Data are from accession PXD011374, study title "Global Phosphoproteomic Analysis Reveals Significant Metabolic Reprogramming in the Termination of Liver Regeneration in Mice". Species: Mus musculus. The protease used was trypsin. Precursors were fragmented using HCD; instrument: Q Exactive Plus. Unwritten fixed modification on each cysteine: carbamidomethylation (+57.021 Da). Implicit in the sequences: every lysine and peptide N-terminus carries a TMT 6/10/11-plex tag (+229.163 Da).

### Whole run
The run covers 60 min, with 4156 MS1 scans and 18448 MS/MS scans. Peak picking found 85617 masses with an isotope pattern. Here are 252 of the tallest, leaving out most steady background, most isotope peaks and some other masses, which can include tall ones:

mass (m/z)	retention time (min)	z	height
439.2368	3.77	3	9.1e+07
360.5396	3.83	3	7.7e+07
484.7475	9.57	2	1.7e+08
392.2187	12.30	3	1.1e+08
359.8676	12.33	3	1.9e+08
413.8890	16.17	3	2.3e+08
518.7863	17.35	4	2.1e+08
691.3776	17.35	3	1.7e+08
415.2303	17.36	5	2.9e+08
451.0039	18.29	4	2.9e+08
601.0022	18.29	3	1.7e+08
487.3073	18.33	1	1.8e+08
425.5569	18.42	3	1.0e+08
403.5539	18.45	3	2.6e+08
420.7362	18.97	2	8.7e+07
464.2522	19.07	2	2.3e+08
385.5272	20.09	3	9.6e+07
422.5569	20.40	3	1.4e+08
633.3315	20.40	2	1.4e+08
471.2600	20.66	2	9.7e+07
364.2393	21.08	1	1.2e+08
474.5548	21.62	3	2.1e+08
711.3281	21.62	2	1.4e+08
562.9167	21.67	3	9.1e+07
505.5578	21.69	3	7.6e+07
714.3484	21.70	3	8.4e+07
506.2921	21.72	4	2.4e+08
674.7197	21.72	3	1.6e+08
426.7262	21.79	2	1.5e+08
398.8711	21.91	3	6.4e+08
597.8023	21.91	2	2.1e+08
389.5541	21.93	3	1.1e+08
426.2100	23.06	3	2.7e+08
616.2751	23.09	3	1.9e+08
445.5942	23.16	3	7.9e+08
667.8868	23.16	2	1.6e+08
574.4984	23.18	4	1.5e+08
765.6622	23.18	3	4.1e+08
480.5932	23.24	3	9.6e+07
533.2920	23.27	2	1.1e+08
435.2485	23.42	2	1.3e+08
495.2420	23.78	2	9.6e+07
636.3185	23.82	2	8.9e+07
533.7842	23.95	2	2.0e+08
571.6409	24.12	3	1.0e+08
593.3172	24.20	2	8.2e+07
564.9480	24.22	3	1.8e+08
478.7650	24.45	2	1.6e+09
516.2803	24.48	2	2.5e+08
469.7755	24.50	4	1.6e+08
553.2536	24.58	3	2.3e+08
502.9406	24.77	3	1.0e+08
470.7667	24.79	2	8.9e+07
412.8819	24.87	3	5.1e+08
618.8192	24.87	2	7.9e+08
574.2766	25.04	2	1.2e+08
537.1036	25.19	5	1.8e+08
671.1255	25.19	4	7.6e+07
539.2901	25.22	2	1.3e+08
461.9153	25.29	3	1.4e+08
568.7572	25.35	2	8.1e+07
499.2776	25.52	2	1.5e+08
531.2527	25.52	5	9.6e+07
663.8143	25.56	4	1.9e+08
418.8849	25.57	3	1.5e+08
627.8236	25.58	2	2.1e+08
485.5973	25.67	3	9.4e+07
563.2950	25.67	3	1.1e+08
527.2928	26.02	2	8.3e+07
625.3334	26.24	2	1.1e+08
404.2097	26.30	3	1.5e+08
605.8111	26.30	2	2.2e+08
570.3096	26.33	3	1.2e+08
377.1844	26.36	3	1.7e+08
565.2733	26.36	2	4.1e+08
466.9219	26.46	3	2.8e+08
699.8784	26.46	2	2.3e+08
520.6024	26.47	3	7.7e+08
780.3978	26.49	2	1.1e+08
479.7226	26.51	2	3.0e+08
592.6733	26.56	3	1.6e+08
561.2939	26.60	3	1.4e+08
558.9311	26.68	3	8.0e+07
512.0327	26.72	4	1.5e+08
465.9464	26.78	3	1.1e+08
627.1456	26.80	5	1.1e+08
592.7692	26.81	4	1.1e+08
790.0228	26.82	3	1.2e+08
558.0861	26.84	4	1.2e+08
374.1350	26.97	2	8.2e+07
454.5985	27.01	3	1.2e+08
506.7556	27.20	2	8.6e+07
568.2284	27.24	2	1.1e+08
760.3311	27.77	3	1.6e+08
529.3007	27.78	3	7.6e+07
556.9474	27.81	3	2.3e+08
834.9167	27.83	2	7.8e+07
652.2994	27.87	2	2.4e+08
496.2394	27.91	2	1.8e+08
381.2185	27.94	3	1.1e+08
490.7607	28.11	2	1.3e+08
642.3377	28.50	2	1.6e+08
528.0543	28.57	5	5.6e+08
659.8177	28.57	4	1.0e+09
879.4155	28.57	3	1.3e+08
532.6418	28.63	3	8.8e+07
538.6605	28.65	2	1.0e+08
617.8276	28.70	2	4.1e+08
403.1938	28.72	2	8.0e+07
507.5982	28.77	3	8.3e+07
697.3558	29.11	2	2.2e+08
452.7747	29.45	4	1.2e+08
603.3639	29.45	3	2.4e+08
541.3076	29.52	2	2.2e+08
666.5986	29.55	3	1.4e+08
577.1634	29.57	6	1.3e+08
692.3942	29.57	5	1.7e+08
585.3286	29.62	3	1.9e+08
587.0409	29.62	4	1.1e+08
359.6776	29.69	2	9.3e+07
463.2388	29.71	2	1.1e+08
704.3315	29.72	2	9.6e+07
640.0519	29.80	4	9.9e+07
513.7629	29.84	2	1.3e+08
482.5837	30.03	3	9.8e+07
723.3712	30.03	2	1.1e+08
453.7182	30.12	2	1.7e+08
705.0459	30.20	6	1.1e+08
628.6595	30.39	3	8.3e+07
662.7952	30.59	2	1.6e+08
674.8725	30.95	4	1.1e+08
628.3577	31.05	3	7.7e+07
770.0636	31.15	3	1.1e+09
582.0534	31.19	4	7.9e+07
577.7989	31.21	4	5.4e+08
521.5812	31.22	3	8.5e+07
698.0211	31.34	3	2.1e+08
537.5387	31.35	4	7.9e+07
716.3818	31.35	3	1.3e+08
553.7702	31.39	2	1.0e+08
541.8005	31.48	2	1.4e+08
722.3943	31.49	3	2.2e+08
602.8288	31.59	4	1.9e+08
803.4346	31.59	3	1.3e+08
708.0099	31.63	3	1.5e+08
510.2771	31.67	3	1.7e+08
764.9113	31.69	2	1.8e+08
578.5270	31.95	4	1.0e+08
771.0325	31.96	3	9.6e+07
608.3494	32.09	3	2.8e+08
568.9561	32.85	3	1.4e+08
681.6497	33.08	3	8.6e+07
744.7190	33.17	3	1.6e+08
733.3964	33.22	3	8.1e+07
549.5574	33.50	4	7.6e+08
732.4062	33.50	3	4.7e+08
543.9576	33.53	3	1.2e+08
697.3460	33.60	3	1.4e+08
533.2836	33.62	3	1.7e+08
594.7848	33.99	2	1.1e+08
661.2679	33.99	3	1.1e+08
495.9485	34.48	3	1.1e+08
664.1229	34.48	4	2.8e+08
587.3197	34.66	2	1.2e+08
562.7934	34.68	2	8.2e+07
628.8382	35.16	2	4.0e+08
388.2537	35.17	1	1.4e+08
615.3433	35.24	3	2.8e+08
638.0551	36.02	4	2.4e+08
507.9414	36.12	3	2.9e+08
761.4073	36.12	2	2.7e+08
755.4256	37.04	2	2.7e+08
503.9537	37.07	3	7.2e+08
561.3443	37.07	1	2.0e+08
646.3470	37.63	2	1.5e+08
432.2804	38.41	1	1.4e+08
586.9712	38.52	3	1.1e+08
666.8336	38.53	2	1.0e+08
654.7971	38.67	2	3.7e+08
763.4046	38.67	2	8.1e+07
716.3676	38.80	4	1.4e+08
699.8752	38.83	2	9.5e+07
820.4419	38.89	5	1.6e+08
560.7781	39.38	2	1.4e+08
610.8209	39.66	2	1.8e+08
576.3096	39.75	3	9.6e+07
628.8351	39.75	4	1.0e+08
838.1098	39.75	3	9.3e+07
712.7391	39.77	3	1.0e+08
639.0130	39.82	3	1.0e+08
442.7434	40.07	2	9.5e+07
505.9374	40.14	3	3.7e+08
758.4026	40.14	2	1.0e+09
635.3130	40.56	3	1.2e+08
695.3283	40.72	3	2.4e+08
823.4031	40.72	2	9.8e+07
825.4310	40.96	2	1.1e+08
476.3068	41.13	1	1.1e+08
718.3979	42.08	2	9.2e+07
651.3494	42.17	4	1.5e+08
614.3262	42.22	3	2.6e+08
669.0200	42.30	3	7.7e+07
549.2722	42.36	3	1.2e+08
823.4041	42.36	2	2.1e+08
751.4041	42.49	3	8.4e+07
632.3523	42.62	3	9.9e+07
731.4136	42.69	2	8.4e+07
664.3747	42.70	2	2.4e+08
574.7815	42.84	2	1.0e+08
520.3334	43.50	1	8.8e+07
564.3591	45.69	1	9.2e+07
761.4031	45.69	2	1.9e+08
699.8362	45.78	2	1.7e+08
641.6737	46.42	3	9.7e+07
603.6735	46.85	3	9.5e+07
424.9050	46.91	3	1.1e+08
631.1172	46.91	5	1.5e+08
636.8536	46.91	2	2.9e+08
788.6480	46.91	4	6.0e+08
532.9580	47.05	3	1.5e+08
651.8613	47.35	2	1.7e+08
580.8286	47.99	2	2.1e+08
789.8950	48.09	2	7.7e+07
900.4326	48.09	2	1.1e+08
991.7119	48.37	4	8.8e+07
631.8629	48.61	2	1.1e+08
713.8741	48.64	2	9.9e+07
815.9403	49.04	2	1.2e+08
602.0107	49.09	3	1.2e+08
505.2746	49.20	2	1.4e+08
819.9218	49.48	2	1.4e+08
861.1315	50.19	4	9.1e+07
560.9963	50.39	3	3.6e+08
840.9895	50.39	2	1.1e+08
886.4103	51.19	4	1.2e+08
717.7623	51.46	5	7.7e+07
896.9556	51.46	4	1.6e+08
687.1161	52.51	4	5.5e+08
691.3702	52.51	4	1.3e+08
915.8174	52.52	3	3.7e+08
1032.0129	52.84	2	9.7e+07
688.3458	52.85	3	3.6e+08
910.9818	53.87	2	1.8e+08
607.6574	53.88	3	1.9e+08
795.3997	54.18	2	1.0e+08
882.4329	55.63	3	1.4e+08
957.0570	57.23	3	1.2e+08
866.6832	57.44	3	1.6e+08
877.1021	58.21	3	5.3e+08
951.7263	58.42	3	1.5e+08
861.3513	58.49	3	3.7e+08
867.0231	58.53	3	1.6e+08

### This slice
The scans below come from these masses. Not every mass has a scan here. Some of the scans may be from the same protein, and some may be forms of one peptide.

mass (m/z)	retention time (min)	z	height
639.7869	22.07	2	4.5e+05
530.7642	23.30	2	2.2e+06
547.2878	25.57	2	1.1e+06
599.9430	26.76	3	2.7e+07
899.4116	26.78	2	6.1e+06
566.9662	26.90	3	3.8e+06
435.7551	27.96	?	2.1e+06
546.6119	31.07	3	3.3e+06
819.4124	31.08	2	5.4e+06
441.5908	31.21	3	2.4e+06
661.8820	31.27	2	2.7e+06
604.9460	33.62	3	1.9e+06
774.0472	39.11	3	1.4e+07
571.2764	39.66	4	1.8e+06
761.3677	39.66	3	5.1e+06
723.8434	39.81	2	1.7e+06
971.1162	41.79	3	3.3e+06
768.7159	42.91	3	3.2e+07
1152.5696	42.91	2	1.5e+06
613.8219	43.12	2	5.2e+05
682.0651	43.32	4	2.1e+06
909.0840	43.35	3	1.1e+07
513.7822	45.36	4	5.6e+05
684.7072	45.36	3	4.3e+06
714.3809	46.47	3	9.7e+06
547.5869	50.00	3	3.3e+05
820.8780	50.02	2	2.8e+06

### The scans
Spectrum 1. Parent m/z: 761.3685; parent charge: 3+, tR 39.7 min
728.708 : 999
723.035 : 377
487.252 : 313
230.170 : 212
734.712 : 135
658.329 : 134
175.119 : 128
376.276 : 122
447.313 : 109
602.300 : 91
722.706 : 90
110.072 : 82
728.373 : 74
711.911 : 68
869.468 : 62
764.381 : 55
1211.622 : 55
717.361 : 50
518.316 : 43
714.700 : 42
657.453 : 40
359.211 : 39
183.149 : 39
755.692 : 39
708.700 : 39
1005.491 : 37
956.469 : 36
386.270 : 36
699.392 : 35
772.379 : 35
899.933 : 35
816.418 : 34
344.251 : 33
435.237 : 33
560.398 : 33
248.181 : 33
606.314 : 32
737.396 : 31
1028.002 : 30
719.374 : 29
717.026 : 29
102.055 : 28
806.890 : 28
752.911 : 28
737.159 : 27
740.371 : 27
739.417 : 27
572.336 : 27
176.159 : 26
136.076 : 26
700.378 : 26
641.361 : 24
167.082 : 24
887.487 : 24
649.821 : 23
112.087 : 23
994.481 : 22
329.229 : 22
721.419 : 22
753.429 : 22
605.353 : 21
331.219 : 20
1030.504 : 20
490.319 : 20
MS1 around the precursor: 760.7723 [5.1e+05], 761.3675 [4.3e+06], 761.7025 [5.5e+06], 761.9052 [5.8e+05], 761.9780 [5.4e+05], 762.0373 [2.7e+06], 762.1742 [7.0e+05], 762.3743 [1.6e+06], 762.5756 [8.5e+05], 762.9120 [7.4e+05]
Candidate sequences:
1. RGES(ph)LDNLDSQRPGSWR | confident, 99%
Source protein: LIM domain only 7 (Lmo7, A0AAQ4VMW3)
Fragment annotation:
ion	m/z
E immonium	102.055
R-NH3 immonium	112.087
y1+	175.119
whole tag	230.170
b1+	386.270
b6-H3PO4++	435.237
y8++	487.252
b3+	572.336
y5+	602.300
b9-H3PO4++	606.314
b4-H3PO4+	641.361
y11++	658.329
precursor-H3PO4+++	728.708
precursor-NH3+++	755.692
y13++	772.379
y14-H3PO4++	806.890
b6-H3PO4+	869.468
y16-H3PO4++	899.933
y8-NH3+	956.469
b9-H3PO4+	1211.622

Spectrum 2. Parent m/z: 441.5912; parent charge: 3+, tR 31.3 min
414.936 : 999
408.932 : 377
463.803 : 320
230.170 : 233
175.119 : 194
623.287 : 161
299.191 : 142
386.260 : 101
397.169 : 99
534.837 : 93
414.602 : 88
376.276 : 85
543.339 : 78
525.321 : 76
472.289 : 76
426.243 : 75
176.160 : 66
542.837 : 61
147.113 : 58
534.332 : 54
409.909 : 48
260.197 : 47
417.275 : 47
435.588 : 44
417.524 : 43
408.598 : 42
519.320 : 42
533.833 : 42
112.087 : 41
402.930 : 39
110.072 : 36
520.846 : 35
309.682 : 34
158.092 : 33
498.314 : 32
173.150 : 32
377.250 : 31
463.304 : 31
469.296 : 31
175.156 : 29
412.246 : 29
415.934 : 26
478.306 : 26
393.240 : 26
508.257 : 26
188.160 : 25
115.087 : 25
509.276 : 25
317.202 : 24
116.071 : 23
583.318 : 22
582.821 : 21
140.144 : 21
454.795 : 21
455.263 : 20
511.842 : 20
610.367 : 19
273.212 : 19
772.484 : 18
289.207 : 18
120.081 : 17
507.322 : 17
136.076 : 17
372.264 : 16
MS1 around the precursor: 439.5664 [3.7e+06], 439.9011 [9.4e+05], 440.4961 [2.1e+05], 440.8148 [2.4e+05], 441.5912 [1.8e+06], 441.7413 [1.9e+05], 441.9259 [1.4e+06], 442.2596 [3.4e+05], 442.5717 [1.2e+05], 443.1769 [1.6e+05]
Candidate sequences:
1. S(ph)PKPSLR | probable, 95%
Source protein: Septin-9 (Septin9, Q80UG5)
Fragment annotation:
ion	m/z
R-NH3 immonium	112.087
y1-NH3+	158.092
y1+	175.119
whole tag	230.170
b1+	397.169
precursor-H3PO4+++	408.932
b3++	426.243
precursor-H2O+++	435.588
y6-H2O++	454.795
y4-NH3+	455.263
y6++	463.803
b5-H3PO4++	469.296
y4+	472.289
b5-H2O++	509.276

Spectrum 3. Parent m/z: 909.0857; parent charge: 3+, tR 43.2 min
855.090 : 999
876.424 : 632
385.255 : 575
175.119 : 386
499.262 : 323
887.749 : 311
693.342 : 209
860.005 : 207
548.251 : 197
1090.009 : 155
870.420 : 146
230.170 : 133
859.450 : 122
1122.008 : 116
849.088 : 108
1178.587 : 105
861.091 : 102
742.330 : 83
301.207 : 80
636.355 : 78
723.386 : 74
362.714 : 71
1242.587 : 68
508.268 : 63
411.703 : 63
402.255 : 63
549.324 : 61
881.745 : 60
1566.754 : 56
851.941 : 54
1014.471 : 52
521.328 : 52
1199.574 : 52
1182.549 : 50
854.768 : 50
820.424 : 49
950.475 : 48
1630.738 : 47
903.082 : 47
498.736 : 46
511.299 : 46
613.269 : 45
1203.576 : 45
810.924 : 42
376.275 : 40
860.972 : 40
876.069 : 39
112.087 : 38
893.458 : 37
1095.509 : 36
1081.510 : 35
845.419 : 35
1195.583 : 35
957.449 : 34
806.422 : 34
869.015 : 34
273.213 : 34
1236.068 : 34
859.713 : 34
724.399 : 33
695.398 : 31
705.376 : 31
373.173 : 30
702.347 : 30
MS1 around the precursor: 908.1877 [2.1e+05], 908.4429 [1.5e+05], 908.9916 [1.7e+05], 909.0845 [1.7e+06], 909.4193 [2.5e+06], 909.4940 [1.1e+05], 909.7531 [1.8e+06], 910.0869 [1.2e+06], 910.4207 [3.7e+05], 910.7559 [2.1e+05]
Candidate sequences:
1. ATFSSM(ox)SGLDSVSDSGEGRGS(ph)PLR | confident, 99%
Source protein: LIM domain only 7 (Lmo7, A0AAQ4VMW3)
Fragment annotation:
ion	m/z
R-NH3 immonium	112.087
y1+	175.119
whole tag	230.170
a1+	273.213
b1+	301.207
y7-H3PO4++	362.714
internal SGLD	373.173
y3+	385.255
b2+	402.255
y7++	411.703
y10-H3PO4++	499.262
y5-H3PO4+	511.299
a3+	521.328
y10++	548.251
b3+	549.324
b4+	636.355
y14-H3PO4++	693.342
b5-H2O+	705.376
b5+	723.386
y14++	742.330
b6-CH4SO+	806.422
b6+	870.420
precursor-H3PO4+++	876.424
precursor-CH4SO+++	887.749
b7-CH4SO+	893.458
precursor-H2O+++	903.082
b8-CH4SO+	950.475
b7+	957.449
b8+	1014.471
b21-H3PO4++	1122.008
b10-CH4SO+	1178.587
y12-H3PO4+	1199.574
b10+	1242.587
b14-CH4SO+	1566.754
b14+	1630.738

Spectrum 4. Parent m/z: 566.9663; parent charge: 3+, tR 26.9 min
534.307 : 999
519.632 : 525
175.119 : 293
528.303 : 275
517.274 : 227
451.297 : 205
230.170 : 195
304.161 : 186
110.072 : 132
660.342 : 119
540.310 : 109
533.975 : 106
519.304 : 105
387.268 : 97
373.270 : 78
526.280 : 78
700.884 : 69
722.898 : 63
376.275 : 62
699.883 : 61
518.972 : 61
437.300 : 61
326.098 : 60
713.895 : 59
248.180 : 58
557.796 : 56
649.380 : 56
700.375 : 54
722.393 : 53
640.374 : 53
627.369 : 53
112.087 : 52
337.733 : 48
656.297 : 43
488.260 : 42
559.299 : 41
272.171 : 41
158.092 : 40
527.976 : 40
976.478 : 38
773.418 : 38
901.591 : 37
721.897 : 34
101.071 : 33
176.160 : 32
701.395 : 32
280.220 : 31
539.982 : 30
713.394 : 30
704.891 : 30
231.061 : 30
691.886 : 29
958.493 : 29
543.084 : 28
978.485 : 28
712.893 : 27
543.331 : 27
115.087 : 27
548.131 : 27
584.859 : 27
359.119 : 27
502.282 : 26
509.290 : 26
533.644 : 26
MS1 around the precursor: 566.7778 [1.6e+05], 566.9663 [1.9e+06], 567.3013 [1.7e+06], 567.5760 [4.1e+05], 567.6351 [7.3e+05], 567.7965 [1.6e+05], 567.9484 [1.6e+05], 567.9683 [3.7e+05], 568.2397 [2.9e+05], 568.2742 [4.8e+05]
Candidate sequences:
1. KSVQPTS(ph)EER | likely, 65%
2. KSVQPT(ph)SEER | unlikely, 35%
The peaks do not settle the modification site.
Source protein: Septin-9 (Septin9, Q80UG5)
Fragment annotation, taking the likeliest candidate:
ion	m/z
Q immonium	101.071
R-NH3 immonium	112.087
y1-NH3+	158.092
y1+	175.119
whole tag	230.170
y2+	304.161
b2++	337.733
b3++	387.268
b4++	451.297
precursor-H3PO4+++	534.307
b7-H3PO4++	584.859
b8-H3PO4++	649.380
b9-H3PO4++	713.895
b4+	901.591

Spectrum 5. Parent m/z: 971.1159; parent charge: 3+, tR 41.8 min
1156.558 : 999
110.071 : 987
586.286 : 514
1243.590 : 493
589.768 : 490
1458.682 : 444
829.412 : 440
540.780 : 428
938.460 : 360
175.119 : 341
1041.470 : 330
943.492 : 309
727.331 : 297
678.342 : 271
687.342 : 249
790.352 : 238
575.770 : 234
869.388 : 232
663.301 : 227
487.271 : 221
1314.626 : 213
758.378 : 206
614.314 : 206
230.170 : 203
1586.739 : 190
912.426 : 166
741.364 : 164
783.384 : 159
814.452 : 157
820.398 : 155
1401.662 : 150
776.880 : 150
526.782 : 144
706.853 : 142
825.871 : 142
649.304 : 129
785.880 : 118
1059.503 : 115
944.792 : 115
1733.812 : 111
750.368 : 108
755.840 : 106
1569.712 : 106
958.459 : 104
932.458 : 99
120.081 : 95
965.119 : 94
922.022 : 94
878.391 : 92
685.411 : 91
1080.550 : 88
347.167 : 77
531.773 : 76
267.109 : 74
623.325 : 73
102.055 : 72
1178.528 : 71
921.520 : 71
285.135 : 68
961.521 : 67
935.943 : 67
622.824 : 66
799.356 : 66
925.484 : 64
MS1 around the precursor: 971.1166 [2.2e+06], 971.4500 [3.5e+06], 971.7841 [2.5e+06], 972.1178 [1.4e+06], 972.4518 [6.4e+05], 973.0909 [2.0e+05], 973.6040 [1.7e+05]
Candidate sequences:
1. T(ph)SSVVEEHFQGSASPTEAATPAAGDR | possible, 40%
2. TSS(ph)VVEEHFQGSASPTEAATPAAGDR | unlikely, 35%
3. TS(ph)SVVEEHFQGSASPTEAATPAAGDR | unlikely, 20%
The peaks do not settle the modification site.
Source protein: Zinc finger ZZ-type and EF-hand domain-containing protein 1 (Zzef1, Q5SSH7)
Fragment annotation, taking the likeliest candidate:
ion	m/z
E immonium	102.055
H immonium	110.071
F immonium	120.081
y1+	175.119
whole tag	230.170
internal EH	267.109
y6-NH3++	285.135
y3+	347.167
b3-H3PO4+	487.271
b8-H3PO4++	540.780
b8++	589.768
b9-H3PO4++	614.314
y14-NH3++	649.304
b9++	663.301
b10-H3PO4++	678.342
b5-H3PO4+	685.411
y7+	687.342
b11-H3PO4++	706.853
b10++	727.331
b12-H3PO4++	750.368
b11++	755.840
y8+	758.378
b5+	783.384
b13-H3PO4++	785.880
b12-H2O++	790.352
b12++	799.356
b6-H3PO4+	814.452
b13-H2O++	825.871
y9+	829.412
b14-H2O++	869.388
b14++	878.391
b6+	912.426
y19++	935.943
precursor-H3PO4+++	938.460
b7-H3PO4+	943.492
y10+	958.459
precursor-H2O+++	965.119
b7+	1041.470
y11+	1059.503
b8-H3PO4+	1080.550
y12+	1156.558
b8+	1178.528
y13+	1243.590
y14+	1314.626
y15+	1401.662
y16+	1458.682
y17-NH3+	1569.712
y17+	1586.739
y18+	1733.812

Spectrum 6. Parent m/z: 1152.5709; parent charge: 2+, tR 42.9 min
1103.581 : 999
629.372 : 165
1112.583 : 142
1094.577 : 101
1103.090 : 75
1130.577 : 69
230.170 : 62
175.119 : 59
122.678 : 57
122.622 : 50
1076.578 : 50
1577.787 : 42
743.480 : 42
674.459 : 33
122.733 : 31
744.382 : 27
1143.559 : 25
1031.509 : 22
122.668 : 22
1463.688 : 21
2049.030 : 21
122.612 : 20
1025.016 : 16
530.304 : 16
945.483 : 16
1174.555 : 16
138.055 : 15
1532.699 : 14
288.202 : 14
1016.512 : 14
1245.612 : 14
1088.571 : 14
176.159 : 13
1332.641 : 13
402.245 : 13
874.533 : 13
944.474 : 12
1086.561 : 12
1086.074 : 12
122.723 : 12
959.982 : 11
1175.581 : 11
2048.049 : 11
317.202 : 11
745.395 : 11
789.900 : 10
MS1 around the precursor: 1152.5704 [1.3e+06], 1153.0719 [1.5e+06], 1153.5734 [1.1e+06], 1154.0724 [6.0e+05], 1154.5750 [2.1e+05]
Candidate sequences:
1. SKS(ph)MSDVSAEDVQNLR | confident, 99%
Source protein: LIM domain only 7 (Lmo7, A0AAQ4VMW3)
Fragment annotation:
ion	m/z
y1+	175.119
whole tag	230.170
y2+	288.202
b1+	317.202
y3+	402.245
y4+	530.304
y5+	629.372
b2+	674.459
b3-H3PO4+	743.480
y8+	944.474
y15-H3PO4++	945.483
b14-H3PO4++	959.982
y9+	1031.509
b6-H3PO4+	1076.578
precursor-H3PO4++	1103.581
y10+	1130.577
precursor-H2O++	1143.559
b6+	1174.555
y11+	1245.612
y12+	1332.641
y13+	1463.688
y14-H3PO4+	1532.699
b11-H3PO4+	1577.787

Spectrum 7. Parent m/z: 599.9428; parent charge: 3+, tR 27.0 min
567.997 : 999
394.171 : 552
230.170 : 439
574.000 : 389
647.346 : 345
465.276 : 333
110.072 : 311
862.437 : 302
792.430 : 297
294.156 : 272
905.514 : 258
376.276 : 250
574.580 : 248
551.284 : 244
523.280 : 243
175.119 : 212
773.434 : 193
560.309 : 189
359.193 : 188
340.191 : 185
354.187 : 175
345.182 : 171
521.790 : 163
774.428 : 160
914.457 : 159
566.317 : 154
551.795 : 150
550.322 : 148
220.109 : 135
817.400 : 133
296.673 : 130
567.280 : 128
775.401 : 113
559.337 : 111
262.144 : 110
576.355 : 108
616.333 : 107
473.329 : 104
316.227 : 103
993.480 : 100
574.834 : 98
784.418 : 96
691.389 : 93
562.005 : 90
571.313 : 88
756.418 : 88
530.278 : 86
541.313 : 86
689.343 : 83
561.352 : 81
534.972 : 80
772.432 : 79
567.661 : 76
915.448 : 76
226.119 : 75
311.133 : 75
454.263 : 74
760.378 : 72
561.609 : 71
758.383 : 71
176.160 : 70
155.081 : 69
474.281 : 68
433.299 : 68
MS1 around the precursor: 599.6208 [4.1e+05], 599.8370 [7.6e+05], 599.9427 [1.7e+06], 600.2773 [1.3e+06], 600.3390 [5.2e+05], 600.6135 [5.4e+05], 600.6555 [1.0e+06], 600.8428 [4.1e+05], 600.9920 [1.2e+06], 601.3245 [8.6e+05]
Candidate sequences:
1. SHS(ph)PSMSQSGSQLR | probable, 90%
2. S(ph)HSPSMSQSGSQLR | unlikely, 5%
The peaks do not settle the modification site.
Source protein: LIM domain only 7 (Lmo7, A0AAQ4VMW3)
Fragment annotation, taking the likeliest candidate:
ion	m/z
H immonium	110.072
y1+	175.119
whole tag	230.170
b3-H3PO4++	262.144
b3++	311.133
b5-H3PO4++	354.187
b5-H2O++	394.171
b2+	454.263
b3-H3PO4+	523.280
y5+	560.309
precursor-H3PO4+++	567.280
y6+	647.346
y7-NH3+	758.383
y7+	775.401
y8+	862.437
y9+	993.480

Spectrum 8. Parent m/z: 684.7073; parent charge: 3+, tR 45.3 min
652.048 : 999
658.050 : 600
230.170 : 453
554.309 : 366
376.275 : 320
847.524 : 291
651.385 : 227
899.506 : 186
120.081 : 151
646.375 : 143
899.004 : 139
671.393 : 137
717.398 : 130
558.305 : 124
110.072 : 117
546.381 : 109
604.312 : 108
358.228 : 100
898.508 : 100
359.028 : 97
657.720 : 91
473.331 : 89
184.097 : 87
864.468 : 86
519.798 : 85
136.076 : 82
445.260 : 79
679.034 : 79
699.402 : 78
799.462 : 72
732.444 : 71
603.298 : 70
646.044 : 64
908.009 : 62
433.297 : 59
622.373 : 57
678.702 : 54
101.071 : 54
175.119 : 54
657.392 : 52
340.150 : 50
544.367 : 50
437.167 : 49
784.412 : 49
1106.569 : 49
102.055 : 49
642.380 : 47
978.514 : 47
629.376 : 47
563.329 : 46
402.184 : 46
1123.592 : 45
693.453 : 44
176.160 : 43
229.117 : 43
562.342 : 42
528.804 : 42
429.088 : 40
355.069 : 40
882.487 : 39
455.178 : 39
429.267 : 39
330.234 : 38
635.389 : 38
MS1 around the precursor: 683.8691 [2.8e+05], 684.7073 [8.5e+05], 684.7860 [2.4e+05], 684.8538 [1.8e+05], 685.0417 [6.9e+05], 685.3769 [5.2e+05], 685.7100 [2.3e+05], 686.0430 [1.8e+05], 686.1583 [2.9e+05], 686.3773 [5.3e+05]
Candidate sequences:
1. QAELPNRS(ph)PGFGIK | confident, 99%
Source protein: Pre-mRNA-processing factor 40 homolog B (Prpf40b, Q80W14)
Fragment annotation:
ion	m/z
Q immonium	101.071
E immonium	102.055
F immonium	120.081
whole tag	230.170
a1+	330.234
b1+	358.228
y1+	376.275
b2+	429.267
b7++	519.798
y3+	546.381
b8-H3PO4++	554.309
b3+	558.305
b8++	603.298
y10-H3PO4++	642.380
precursor-H3PO4+++	652.048
b4+	671.393
precursor-H2O+++	678.702
precursor-NH3+++	679.034
y4+	693.453
y6+	847.524
b6+	882.487

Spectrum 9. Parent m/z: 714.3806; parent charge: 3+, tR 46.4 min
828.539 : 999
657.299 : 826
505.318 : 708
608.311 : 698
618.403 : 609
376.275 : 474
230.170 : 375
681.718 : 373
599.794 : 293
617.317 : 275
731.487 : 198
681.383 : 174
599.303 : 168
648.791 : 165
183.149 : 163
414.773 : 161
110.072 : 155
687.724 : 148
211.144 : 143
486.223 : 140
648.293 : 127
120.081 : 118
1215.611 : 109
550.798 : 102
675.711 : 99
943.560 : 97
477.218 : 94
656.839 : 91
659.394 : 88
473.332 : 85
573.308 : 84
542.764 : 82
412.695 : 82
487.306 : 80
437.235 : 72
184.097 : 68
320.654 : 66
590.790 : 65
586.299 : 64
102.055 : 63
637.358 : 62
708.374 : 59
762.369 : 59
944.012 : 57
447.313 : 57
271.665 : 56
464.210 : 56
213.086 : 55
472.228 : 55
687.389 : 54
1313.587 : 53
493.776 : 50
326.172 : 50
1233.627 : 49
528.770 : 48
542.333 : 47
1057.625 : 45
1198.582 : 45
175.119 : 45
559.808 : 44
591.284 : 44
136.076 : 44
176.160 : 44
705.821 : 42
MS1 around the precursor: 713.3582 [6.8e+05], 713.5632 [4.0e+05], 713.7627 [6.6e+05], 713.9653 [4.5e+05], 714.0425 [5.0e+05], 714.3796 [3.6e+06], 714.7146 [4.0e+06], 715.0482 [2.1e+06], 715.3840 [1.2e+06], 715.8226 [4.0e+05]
Candidate sequences:
1. SRS(ph)TTELNDPLIEK | possible, 50%
2. S(ph)RSTTELNDPLIEK | possible, 45%
The peaks do not settle the modification site.
Source protein: LIM domain only 7 (Lmo7, A0AAQ4VMW3)
Fragment annotation, taking the likeliest candidate:
ion	m/z
E immonium	102.055
internal PL-CO	183.149
internal PL	211.144
internal DP	213.086
whole tag	230.170
b3-H3PO4++	271.665
b3++	320.654
internal DPL	326.172
y1+	376.275
b5-H2O++	412.695
y5++	414.773
b6-H3PO4++	437.235
b6-H2O++	477.218
b6++	486.223
y2-H2O+	487.306
b7-H3PO4++	493.776
y2+	505.318
b7++	542.764
b8-H3PO4++	550.798
b9-H3PO4++	608.311
y3+	618.403
b9-H2O++	648.293
b9-NH3++	648.791
b10-H3PO4++	656.839
b9++	657.299
precursor-H3PO4+++	681.718
b10++	705.821
precursor-H2O+++	708.374
y4+	731.487
b11++	762.369
y5+	828.539
y6+	943.560
b9-H3PO4+	1215.611
b9+	1313.587

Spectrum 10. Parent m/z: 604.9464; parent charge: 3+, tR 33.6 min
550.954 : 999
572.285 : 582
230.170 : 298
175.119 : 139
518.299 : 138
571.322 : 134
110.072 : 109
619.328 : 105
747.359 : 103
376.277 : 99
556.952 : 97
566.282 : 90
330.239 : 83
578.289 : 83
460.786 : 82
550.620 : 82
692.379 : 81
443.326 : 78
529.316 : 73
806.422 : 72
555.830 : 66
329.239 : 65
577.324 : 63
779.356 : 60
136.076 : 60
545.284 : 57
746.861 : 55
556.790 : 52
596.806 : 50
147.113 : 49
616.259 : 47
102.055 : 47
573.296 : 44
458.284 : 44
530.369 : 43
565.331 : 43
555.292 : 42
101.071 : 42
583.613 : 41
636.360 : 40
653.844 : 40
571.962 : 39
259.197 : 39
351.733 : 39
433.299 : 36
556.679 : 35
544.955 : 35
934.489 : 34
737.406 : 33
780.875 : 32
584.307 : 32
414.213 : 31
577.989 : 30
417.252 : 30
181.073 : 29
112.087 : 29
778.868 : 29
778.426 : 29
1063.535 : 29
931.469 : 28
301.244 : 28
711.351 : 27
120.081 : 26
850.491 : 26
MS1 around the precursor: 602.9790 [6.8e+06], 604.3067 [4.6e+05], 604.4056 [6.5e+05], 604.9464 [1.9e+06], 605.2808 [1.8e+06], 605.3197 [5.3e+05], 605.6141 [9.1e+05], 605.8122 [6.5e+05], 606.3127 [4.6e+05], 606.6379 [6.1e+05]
Candidate sequences:
1. FAKDDSDS(ph)M(ox)SR | possible, 55%
2. FAKDDSDSM(ox)S(ph)R | unlikely, 25%
3. FAKDDS(ph)DSM(ox)SR | unlikely, 15%
The peaks do not settle the modification site.
Source protein: Vasopressin V1a receptor (Avpr1a, Q62463)
Fragment annotation, taking the likeliest candidate:
ion	m/z
R-NH3 immonium	112.087
F immonium	120.081
y1+	175.119
whole tag	230.170
b4++	460.786
b5++	518.299
precursor-H3PO4+++	572.285
precursor-CH4SO+++	583.613
b7++	619.328
b8-H3PO4++	653.844

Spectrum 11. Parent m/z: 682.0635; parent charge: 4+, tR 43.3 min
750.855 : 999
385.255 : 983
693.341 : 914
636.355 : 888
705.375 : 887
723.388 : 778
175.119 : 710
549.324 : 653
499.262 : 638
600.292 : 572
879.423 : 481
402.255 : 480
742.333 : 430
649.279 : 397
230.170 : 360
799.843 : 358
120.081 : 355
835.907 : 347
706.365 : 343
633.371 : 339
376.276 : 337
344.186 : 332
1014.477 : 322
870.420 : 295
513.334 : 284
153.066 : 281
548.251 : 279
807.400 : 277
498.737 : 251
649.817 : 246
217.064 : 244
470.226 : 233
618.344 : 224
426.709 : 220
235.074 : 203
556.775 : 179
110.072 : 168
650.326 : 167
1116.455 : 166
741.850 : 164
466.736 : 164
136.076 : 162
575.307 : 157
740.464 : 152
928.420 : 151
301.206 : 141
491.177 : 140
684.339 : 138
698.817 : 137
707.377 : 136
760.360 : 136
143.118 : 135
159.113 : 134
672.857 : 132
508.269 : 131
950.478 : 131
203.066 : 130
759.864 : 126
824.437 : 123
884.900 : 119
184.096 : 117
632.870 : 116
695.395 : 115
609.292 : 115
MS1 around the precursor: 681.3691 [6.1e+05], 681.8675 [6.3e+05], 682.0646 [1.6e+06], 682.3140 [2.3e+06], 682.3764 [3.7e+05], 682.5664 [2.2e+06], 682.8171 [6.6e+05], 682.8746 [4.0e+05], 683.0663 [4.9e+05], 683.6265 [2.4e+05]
Same neutral mass as scan 3, at another charge and at about the same time. The peaks in common include scan 3's b4+, b5+, b6+, b8+, y1+, y3+, y10++ and y14++.
Candidate sequences:
1. ATFSSM(ox)SGLDSVSDSGEGRGS(ph)PLR | likely, 75%
2. ATFSSM(ox)SGLDSVSDS(ph)GEGRGSPLR | unlikely, 25%
The peaks do not settle the modification site.
Source protein: LIM domain only 7 (Lmo7, A0AAQ4VMW3)
Fragment annotation, taking the likeliest candidate:
ion	m/z
F immonium	120.081
y1+	175.119
internal DS	203.066
internal SM(ox)-H2O	217.064
whole tag	230.170
internal SM(ox)	235.074
b1+	301.206
y3+	385.255
b2+	402.255
y10-H3PO4++	499.262
y10++	548.251
b3+	549.324
y11-H3PO4++	556.775
y12-H3PO4++	600.292
b4-H2O+	618.344
b4+	636.355
y12++	649.279
y14-H3PO4++	693.341
a5+	695.395
y13++	698.817
b5-H2O+	705.375
b5+	723.388
y14++	742.333
y15-H3PO4++	750.855
y15++	799.843
y16-H3PO4++	807.400
y17-H3PO4++	835.907
b6+	870.420
y18-H3PO4++	879.423
y17++	884.900
y18++	928.420
b8-CH4SO+	950.478
b8+	1014.477

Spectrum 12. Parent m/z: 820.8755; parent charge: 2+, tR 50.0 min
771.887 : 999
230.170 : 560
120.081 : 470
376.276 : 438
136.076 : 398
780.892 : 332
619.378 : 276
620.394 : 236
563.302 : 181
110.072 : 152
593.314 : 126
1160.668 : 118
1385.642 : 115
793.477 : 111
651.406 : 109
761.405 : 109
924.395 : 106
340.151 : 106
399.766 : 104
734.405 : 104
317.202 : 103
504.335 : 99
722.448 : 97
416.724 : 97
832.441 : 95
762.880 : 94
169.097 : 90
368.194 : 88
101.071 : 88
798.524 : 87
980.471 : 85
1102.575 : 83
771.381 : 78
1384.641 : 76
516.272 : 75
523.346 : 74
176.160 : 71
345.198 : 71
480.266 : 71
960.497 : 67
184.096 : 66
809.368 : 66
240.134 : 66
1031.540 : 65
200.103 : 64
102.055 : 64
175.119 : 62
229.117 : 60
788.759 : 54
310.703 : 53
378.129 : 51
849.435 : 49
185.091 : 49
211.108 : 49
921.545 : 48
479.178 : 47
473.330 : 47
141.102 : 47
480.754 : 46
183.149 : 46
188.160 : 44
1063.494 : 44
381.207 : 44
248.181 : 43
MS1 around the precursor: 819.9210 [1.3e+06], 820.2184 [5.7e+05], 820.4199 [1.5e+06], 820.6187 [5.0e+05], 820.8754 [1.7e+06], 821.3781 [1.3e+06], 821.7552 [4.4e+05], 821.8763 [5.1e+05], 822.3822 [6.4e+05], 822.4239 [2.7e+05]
Candidate sequences:
1. SYT(ph)MDDGWK | confident, 99%
Source protein: LIM domain only 7 (Lmo7, A0AAQ4VMW3)
Fragment annotation:
ion	m/z
Y immonium	136.076
whole tag	230.170
b1+	317.202
y1+	376.276
b2+	480.266
b3-H3PO4+	563.302
y3+	619.378
y4+	734.405
precursor-H3PO4++	771.887
b5-H3PO4+	809.368
y5+	849.435
b6-H3PO4+	924.395
y6+	980.471

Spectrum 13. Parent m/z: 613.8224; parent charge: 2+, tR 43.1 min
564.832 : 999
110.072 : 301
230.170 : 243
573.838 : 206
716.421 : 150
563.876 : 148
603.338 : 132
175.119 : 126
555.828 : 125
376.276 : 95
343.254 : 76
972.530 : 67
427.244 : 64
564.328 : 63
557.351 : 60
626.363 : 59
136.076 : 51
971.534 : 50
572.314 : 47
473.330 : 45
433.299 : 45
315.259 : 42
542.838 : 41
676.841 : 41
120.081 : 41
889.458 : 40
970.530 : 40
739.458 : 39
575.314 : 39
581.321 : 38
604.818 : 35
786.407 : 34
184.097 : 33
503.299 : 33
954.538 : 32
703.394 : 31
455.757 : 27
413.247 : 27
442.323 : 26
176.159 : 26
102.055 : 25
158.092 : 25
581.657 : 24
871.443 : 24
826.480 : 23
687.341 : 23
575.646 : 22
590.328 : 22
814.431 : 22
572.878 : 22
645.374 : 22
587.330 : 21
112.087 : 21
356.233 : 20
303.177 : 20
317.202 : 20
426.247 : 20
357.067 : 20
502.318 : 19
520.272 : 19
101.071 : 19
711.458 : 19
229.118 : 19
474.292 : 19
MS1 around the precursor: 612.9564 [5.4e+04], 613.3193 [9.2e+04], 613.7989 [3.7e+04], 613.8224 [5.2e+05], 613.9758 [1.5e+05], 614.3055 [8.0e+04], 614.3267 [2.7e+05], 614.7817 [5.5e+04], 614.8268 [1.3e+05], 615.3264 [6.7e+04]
Candidate sequences:
1. LVDS(ph)LSQR | probable, 95%
Source protein: Septin-9 (Septin9, Q80UG5)
Fragment annotation:
ion	m/z
Q immonium	101.071
R-NH3 immonium	112.087
y1-NH3+	158.092
y1+	175.119
whole tag	230.170
y2+	303.177
a1+	315.259
b1+	343.254
b2+	442.323
y4+	503.299
b3+	557.351
precursor-H3PO4++	564.832
y5-H3PO4+	572.314
precursor-H2O++	604.818
y6-H3PO4+	687.341
b5-H3PO4+	739.458
y7-H3PO4+	786.407
b6-H3PO4+	826.480
b7-H3PO4+	954.538

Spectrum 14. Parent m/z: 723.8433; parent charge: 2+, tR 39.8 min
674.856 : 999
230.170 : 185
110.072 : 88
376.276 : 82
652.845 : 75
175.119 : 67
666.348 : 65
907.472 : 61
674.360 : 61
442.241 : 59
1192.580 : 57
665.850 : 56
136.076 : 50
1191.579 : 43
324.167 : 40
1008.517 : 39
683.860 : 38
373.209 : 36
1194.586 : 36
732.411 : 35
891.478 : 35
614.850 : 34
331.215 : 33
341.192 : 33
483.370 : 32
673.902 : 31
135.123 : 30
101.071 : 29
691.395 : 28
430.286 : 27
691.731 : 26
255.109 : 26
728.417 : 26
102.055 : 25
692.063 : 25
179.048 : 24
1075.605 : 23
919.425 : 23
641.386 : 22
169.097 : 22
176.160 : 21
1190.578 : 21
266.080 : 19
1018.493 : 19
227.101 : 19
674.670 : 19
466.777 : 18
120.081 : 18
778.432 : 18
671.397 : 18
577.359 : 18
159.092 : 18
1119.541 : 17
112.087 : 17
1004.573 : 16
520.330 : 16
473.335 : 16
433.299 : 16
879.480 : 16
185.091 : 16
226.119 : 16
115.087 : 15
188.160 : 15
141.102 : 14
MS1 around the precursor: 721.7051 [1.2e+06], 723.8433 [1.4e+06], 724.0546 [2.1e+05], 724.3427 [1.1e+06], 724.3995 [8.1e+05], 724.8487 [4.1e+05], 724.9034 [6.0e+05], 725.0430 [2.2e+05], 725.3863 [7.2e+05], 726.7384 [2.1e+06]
Candidate sequences:
1. TVFNSETPS(ph)R | probable, 95%
Source protein: Target of Myb1 membrane trafficking protein (Tom1, O88746)
Fragment annotation:
ion	m/z
E immonium	102.055
R-NH3 immonium	112.087
F immonium	120.081
y1+	175.119
whole tag	230.170
b1+	331.215
y3-H3PO4+	341.192
b2+	430.286
y4-H3PO4+	442.241
b3+	577.359
b4-NH3+	674.360
precursor-H3PO4++	674.856
b4+	691.395
b5+	778.432
a6+	879.480
b6+	907.472
y8-H3PO4+	919.425
b7+	1008.517
y9-H3PO4+	1018.493

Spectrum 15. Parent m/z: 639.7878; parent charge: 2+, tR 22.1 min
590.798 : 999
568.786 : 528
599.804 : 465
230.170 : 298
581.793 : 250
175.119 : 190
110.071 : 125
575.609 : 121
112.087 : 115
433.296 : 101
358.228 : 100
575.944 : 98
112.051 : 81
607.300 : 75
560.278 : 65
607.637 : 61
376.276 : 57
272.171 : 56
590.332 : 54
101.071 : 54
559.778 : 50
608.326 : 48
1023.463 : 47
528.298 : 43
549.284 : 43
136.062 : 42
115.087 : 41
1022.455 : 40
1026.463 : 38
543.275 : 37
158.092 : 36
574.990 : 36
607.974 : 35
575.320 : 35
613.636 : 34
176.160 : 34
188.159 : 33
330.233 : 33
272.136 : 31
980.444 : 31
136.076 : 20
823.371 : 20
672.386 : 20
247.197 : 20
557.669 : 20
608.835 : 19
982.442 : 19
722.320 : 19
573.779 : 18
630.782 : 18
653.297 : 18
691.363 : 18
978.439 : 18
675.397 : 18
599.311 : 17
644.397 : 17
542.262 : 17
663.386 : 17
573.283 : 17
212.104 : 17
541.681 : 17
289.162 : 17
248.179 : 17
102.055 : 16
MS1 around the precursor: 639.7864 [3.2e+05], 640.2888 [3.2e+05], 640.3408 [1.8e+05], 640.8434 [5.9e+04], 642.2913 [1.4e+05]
Candidate sequences:
1. QTS(ph)YSNNR | likely, 80%
2. QT(ph)SYSNNR | unlikely, 15%
The peaks do not settle the modification site.
Source protein: Vasopressin V1a receptor (Avpr1a, Q62463)
Fragment annotation, taking the likeliest candidate:
ion	m/z
Q immonium	101.071
R-NH3 immonium	112.087
Y immonium	136.076
y1-NH3+	158.092
y1+	175.119
whole tag	230.170
y2-NH3+	272.136
y2+	289.162
a1+	330.233
b1+	358.228
b3-H3PO4+	528.298
precursor-H3PO4++	590.798
precursor-H2O++	630.782
y5+	653.297
b4-H3PO4+	691.363
y6-H3PO4+	722.320
y7-H3PO4+	823.371

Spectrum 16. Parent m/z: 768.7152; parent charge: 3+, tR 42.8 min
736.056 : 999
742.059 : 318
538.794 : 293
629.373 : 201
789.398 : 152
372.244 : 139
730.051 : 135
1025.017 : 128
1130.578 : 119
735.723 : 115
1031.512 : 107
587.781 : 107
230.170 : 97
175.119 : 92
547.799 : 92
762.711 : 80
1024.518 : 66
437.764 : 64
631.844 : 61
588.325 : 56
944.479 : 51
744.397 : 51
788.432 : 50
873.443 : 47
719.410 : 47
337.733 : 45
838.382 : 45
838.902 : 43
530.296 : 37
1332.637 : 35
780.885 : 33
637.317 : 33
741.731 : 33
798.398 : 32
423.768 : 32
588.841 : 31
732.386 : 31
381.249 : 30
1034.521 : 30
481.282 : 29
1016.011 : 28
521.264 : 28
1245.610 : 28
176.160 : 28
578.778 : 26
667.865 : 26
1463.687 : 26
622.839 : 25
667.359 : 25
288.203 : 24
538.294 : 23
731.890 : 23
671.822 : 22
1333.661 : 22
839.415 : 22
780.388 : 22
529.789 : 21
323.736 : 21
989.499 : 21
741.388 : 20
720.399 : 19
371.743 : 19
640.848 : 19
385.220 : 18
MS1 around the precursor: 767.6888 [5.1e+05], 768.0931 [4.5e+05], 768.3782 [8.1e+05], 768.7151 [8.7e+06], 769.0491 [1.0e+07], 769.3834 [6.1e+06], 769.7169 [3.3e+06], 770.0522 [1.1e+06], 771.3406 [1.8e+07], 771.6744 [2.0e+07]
Same neutral mass as scan 6, at another charge and at about the same time. Recurring here: scan 6's y2+, y5+, y8+, y9+, y10+, y11+, y12+ and y13+.
Candidate sequences:
1. SKS(ph)MSDVSAEDVQNLR | likely, 80%
2. S(ph)KSMSDVSAEDVQNLR | unlikely, 20%
The peaks do not settle the modification site.
Source protein: LIM domain only 7 (Lmo7, A0AAQ4VMW3)
Fragment annotation, taking the likeliest candidate:
ion	m/z
y1+	175.119
whole tag	230.170
y2+	288.203
b2++	337.733
b3-H3PO4++	372.244
y3-NH3+	385.220
b4-H3PO4++	437.764
b5-H3PO4++	481.282
b5-H2O++	521.264
b6-H3PO4++	538.794
b6-H2O++	578.778
b6++	587.781
b7-H3PO4++	588.325
y5+	629.373
b8-H3PO4++	631.844
b7++	637.317
b9-H3PO4++	667.359
b9-H3PO4++ 13C	667.865
b8-H2O++	671.822
b10-H3PO4++	731.890
b10-H3PO4++ 13C	732.386
precursor-H3PO4+++	736.056
y6+	744.397
precursor-H2O+++	762.711
b11-H3PO4++	789.398
b11++	838.382
y7+	873.443
y8+	944.479
y9+	1031.512
y10+	1130.578
y11+	1245.610
y12+	1332.637
y13+	1463.687

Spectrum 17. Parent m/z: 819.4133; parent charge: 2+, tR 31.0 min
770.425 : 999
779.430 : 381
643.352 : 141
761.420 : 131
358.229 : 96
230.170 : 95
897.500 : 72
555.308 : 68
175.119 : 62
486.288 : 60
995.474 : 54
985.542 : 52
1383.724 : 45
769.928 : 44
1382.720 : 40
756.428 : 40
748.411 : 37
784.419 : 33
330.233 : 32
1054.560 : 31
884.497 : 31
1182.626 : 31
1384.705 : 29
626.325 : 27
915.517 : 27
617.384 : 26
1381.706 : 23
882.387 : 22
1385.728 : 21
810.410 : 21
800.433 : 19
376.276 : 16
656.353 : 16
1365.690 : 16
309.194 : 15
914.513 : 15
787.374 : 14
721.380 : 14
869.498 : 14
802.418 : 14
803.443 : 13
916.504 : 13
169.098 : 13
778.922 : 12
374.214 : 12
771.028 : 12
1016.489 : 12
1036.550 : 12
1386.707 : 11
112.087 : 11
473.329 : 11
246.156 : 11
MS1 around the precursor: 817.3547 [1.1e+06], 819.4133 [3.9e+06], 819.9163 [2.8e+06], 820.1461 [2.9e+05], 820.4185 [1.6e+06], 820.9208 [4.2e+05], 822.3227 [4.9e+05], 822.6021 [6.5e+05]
Candidate sequences:
1. QQS(ph)TGAIPATQAR | confident, 99%
Source protein: Target of Myb1 membrane trafficking protein (Tom1, O88746)
Fragment annotation:
ion	m/z
R-NH3 immonium	112.087
internal PA	169.098
y1+	175.119
whole tag	230.170
y2+	246.156
a1+	330.233
b1+	358.229
y3+	374.214
b2+	486.288
b3-H3PO4+	555.308
y6-NH3+	626.325
y6+	643.352
b4-H3PO4+	656.353
precursor-H3PO4++	770.425
b6-H3PO4+	784.419
precursor-H2O++	810.410
b6+	882.387
y9+	884.497
b7-H3PO4+	897.500
y10+	985.542
b7+	995.474
y11-H3PO4+	1054.560
y12-H3PO4+	1182.626

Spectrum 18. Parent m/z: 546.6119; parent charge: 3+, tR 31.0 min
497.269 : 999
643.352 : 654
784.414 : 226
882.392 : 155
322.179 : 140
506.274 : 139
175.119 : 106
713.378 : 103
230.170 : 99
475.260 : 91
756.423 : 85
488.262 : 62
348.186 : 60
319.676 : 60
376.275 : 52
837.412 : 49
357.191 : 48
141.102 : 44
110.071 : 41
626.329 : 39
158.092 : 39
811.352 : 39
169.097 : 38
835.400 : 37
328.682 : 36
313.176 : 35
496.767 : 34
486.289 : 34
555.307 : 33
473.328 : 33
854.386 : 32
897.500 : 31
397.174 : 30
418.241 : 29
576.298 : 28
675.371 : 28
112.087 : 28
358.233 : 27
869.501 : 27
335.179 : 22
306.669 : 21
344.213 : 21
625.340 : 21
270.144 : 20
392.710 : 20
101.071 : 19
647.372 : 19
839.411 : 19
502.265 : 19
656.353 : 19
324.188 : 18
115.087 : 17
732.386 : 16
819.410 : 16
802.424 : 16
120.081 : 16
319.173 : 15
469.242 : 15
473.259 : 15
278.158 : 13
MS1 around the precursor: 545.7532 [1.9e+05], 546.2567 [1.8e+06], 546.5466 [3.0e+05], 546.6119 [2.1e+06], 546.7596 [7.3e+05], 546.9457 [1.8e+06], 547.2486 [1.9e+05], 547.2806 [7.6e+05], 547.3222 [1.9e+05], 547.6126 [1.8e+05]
Same neutral mass as scan 17, at another charge and at about the same time. The peaks in common include that scan's b1+, b2+, b6+, y1+ and y6+.
Candidate sequences:
1. QQS(ph)TGAIPATQAR | probable, 95%
Source protein: Target of Myb1 membrane trafficking protein (Tom1, O88746)
Fragment annotation:
ion	m/z
Q immonium	101.071
R-NH3 immonium	112.087
internal PA-CO	141.102
y1-NH3+	158.092
internal PA	169.097
y1+	175.119
whole tag	230.170
internal PAT	270.144
y6-H2O++	313.176
y6++	322.179
y3-NH3+	357.191
b1+	358.233
internal PATQA	469.242
y4+	475.260
b2+	486.289
b3-H3PO4+	555.307
y6-H2O+	625.340
y6-NH3+	626.329
y6+	643.352
b4-H3PO4+	656.353
b5-H3PO4+	713.378
b6-H3PO4+	784.414
b5+	811.352
precursor++	819.410
b6+	882.392
b7-H3PO4+	897.500

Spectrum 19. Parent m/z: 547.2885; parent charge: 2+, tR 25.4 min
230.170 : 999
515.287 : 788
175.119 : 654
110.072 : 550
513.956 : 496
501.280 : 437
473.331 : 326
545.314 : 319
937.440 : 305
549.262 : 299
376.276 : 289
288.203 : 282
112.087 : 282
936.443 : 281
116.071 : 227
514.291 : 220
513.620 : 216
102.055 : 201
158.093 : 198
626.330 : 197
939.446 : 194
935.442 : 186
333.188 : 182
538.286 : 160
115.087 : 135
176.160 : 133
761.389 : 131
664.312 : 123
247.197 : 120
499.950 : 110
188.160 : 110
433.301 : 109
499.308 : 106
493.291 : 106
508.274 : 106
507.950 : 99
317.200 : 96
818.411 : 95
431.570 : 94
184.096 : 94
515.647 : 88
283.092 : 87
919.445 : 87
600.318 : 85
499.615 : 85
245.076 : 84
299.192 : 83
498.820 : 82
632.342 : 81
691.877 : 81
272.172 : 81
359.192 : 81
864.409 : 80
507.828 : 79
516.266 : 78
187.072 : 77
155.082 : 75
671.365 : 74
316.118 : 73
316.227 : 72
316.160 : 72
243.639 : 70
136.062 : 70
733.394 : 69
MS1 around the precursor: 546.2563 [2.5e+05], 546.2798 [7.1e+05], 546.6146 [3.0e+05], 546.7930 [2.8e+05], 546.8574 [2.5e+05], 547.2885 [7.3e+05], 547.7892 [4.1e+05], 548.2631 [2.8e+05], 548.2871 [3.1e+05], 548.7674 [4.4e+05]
Candidate sequences:
1. SLDSEGTR | confident, 99%
Source protein: LIM domain only 7 (Lmo7, A0AAQ4VMW3)
Fragment annotation:
ion	m/z
E immonium	102.055
R-NH3 immonium	112.087
y1-NH3+	158.093
y1+	175.119
whole tag	230.170
y3-NH3+	316.160
b1+	317.200
y3+	333.188
precursor-H2O++	538.286
b3+	545.314
y5+	549.262
b4+	632.342
a5+	733.394
b5+	761.389
b6+	818.411

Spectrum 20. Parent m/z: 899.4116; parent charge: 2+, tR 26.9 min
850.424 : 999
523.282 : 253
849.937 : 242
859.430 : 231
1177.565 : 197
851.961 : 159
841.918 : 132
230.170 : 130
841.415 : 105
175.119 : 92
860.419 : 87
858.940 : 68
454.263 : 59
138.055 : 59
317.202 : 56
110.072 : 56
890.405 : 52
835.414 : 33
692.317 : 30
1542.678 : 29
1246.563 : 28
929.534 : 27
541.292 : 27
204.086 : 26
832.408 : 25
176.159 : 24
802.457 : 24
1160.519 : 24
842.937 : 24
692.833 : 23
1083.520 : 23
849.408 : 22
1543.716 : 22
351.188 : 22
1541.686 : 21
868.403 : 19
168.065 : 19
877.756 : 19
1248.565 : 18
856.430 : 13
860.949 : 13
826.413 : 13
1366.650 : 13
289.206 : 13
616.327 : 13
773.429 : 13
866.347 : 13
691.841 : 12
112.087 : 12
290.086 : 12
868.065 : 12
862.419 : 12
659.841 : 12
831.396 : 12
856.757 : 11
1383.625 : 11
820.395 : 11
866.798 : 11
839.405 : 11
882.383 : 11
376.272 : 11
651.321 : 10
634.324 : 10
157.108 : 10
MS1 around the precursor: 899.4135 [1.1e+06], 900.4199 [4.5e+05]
Candidate sequences:
1. SHS(ph)PSMSQSGSQLR | likely, 75%
Source protein: LIM domain only 7 (Lmo7, A0AAQ4VMW3), if the peptide is right
Fragment annotation:
ion	m/z
H immonium	110.072
R-NH3 immonium	112.087
y1-H2O+	157.108
y1+	175.119
whole tag	230.170
a1+	289.206
b1+	317.202
b2+	454.263
b3-H3PO4+	523.282
y13-H3PO4++	692.317
precursor-H3PO4++	850.424
precursor-H2O++	890.405
y11-NH3+	1160.519
y11+	1177.565
y12-H3PO4+	1246.563
y13-H3PO4+	1383.625

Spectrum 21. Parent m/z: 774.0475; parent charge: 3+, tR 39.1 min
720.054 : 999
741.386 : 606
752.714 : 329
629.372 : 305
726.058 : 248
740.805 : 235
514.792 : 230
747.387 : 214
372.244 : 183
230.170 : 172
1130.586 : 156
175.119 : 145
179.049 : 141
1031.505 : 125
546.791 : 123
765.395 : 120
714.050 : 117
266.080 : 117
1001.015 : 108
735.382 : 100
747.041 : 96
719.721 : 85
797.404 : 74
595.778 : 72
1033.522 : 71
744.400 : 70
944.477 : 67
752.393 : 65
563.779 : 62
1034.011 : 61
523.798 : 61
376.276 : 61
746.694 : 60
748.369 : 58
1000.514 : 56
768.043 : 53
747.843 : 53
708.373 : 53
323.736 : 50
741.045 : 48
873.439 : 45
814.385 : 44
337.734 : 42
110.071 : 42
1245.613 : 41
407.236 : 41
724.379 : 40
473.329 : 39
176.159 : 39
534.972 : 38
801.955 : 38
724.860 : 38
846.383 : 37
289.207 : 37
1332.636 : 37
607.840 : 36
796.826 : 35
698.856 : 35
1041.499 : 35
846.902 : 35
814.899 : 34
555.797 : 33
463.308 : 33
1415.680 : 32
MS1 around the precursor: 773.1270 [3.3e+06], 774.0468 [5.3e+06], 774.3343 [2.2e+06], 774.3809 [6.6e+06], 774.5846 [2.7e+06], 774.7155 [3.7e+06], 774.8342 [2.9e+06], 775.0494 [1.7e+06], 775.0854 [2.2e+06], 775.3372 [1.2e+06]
Compared with scan 6, the neutral mass is about 15.99 Da heavier. The peaks in common include scan 6's y1+, y5+, y8+, y9+, y10+, y11+ and y12+.
Candidate sequences:
1. SKS(ph)M(ox)SDVSAEDVQNLR | likely, 80%
2. S(ph)KSM(ox)SDVSAEDVQNLR | unlikely, 15%
The peaks do not settle the modification site.
Source protein: LIM domain only 7 (Lmo7, A0AAQ4VMW3)
Fragment annotation, taking the likeliest candidate:
ion	m/z
y1+	175.119
whole tag	230.170
a1+	289.207
b2++	337.734
b3-H3PO4++	372.244
b6-H3PO4++	546.791
b6++	595.778
y5+	629.372
precursor-H3PO4+++	741.386
y6+	744.400
precursor-CH4SO+++	752.714
precursor-H2O+++	768.043
b11++	846.383
y7+	873.439
y8+	944.477
y9+	1031.505
y10+	1130.586
y11+	1245.613
y12+	1332.636
y13-CH4SO+	1415.680

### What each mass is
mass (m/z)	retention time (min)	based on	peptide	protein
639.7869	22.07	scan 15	QTS(ph)YSNNR (site uncertain)	Avpr1a
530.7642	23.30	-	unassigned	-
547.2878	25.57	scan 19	SLDSEGTR	Lmo7
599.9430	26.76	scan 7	SHS(ph)PSMSQSGSQLR (site uncertain)	Lmo7
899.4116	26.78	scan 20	SHS(ph)PSMSQSGSQLR (uncertain)	Lmo7, if the peptide is right
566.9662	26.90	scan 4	KSVQPTS(ph)EER (site uncertain)	Septin9
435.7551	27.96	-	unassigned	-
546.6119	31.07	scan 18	QQS(ph)TGAIPATQAR	Tom1
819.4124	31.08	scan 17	QQS(ph)TGAIPATQAR	Tom1
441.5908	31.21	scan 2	S(ph)PKPSLR	Septin9
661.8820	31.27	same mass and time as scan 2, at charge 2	S(ph)PKPSLR	Septin9
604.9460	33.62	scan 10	FAKDDSDS(ph)M(ox)SR (site uncertain)	Avpr1a
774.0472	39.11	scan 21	SKS(ph)M(ox)SDVSAEDVQNLR (site uncertain)	Lmo7
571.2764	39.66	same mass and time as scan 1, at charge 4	RGES(ph)LDNLDSQRPGSWR	Lmo7
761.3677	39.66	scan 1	RGES(ph)LDNLDSQRPGSWR	Lmo7
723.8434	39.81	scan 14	TVFNSETPS(ph)R	Tom1
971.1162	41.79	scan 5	T(ph)SSVVEEHFQGSASPTEAATPAAGDR (site uncertain)	Zzef1
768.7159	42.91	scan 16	SKS(ph)MSDVSAEDVQNLR (site uncertain)	Lmo7
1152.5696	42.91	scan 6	SKS(ph)MSDVSAEDVQNLR	Lmo7
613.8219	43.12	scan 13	LVDS(ph)LSQR	Septin9
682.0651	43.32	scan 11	ATFSSM(ox)SGLDSVSDSGEGRGS(ph)PLR (site uncertain)	Lmo7
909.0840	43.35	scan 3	ATFSSM(ox)SGLDSVSDSGEGRGS(ph)PLR	Lmo7
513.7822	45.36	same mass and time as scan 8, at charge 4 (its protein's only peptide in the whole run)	QAELPNRS(ph)PGFGIK	Prpf40b (rests on one peptide)
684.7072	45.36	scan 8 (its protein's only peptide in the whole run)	QAELPNRS(ph)PGFGIK	Prpf40b (rests on one peptide)
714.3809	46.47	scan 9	SRS(ph)TTELNDPLIEK (site uncertain)	Lmo7
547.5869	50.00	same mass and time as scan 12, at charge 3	SYT(ph)MDDGWK	Lmo7
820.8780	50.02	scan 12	SYT(ph)MDDGWK	Lmo7

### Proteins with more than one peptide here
- Scans 1, 3, 6, 7, 9, 11, 12, 16, 19 and 21: 7 peptides of LIM domain only 7 (Lmo7, A0AAQ4VMW3). These scans cover residues 650-665, 925-933, 1000-1023, 1317-1324, 1458-1471, 1544-1560 and 1621-1634 of its 1713 residues. Scan 20 may belong here too.
- Scans 2, 4 and 13: 3 peptides of Septin-9 (Septin9, Q80UG5). These scans cover residues 77-91 and 324-333 of its 583 residues.
- Scans 10 and 15: 2 peptides of Vasopressin V1a receptor (Avpr1a, Q62463). These scans cover residues 378-388 and 390-397 of its 423 residues.
- Scans 14, 17 and 18: 2 peptides of Target of Myb1 membrane trafficking protein (Tom1, O88746). These scans cover residues 168-177 and 403-415 of its 492 residues.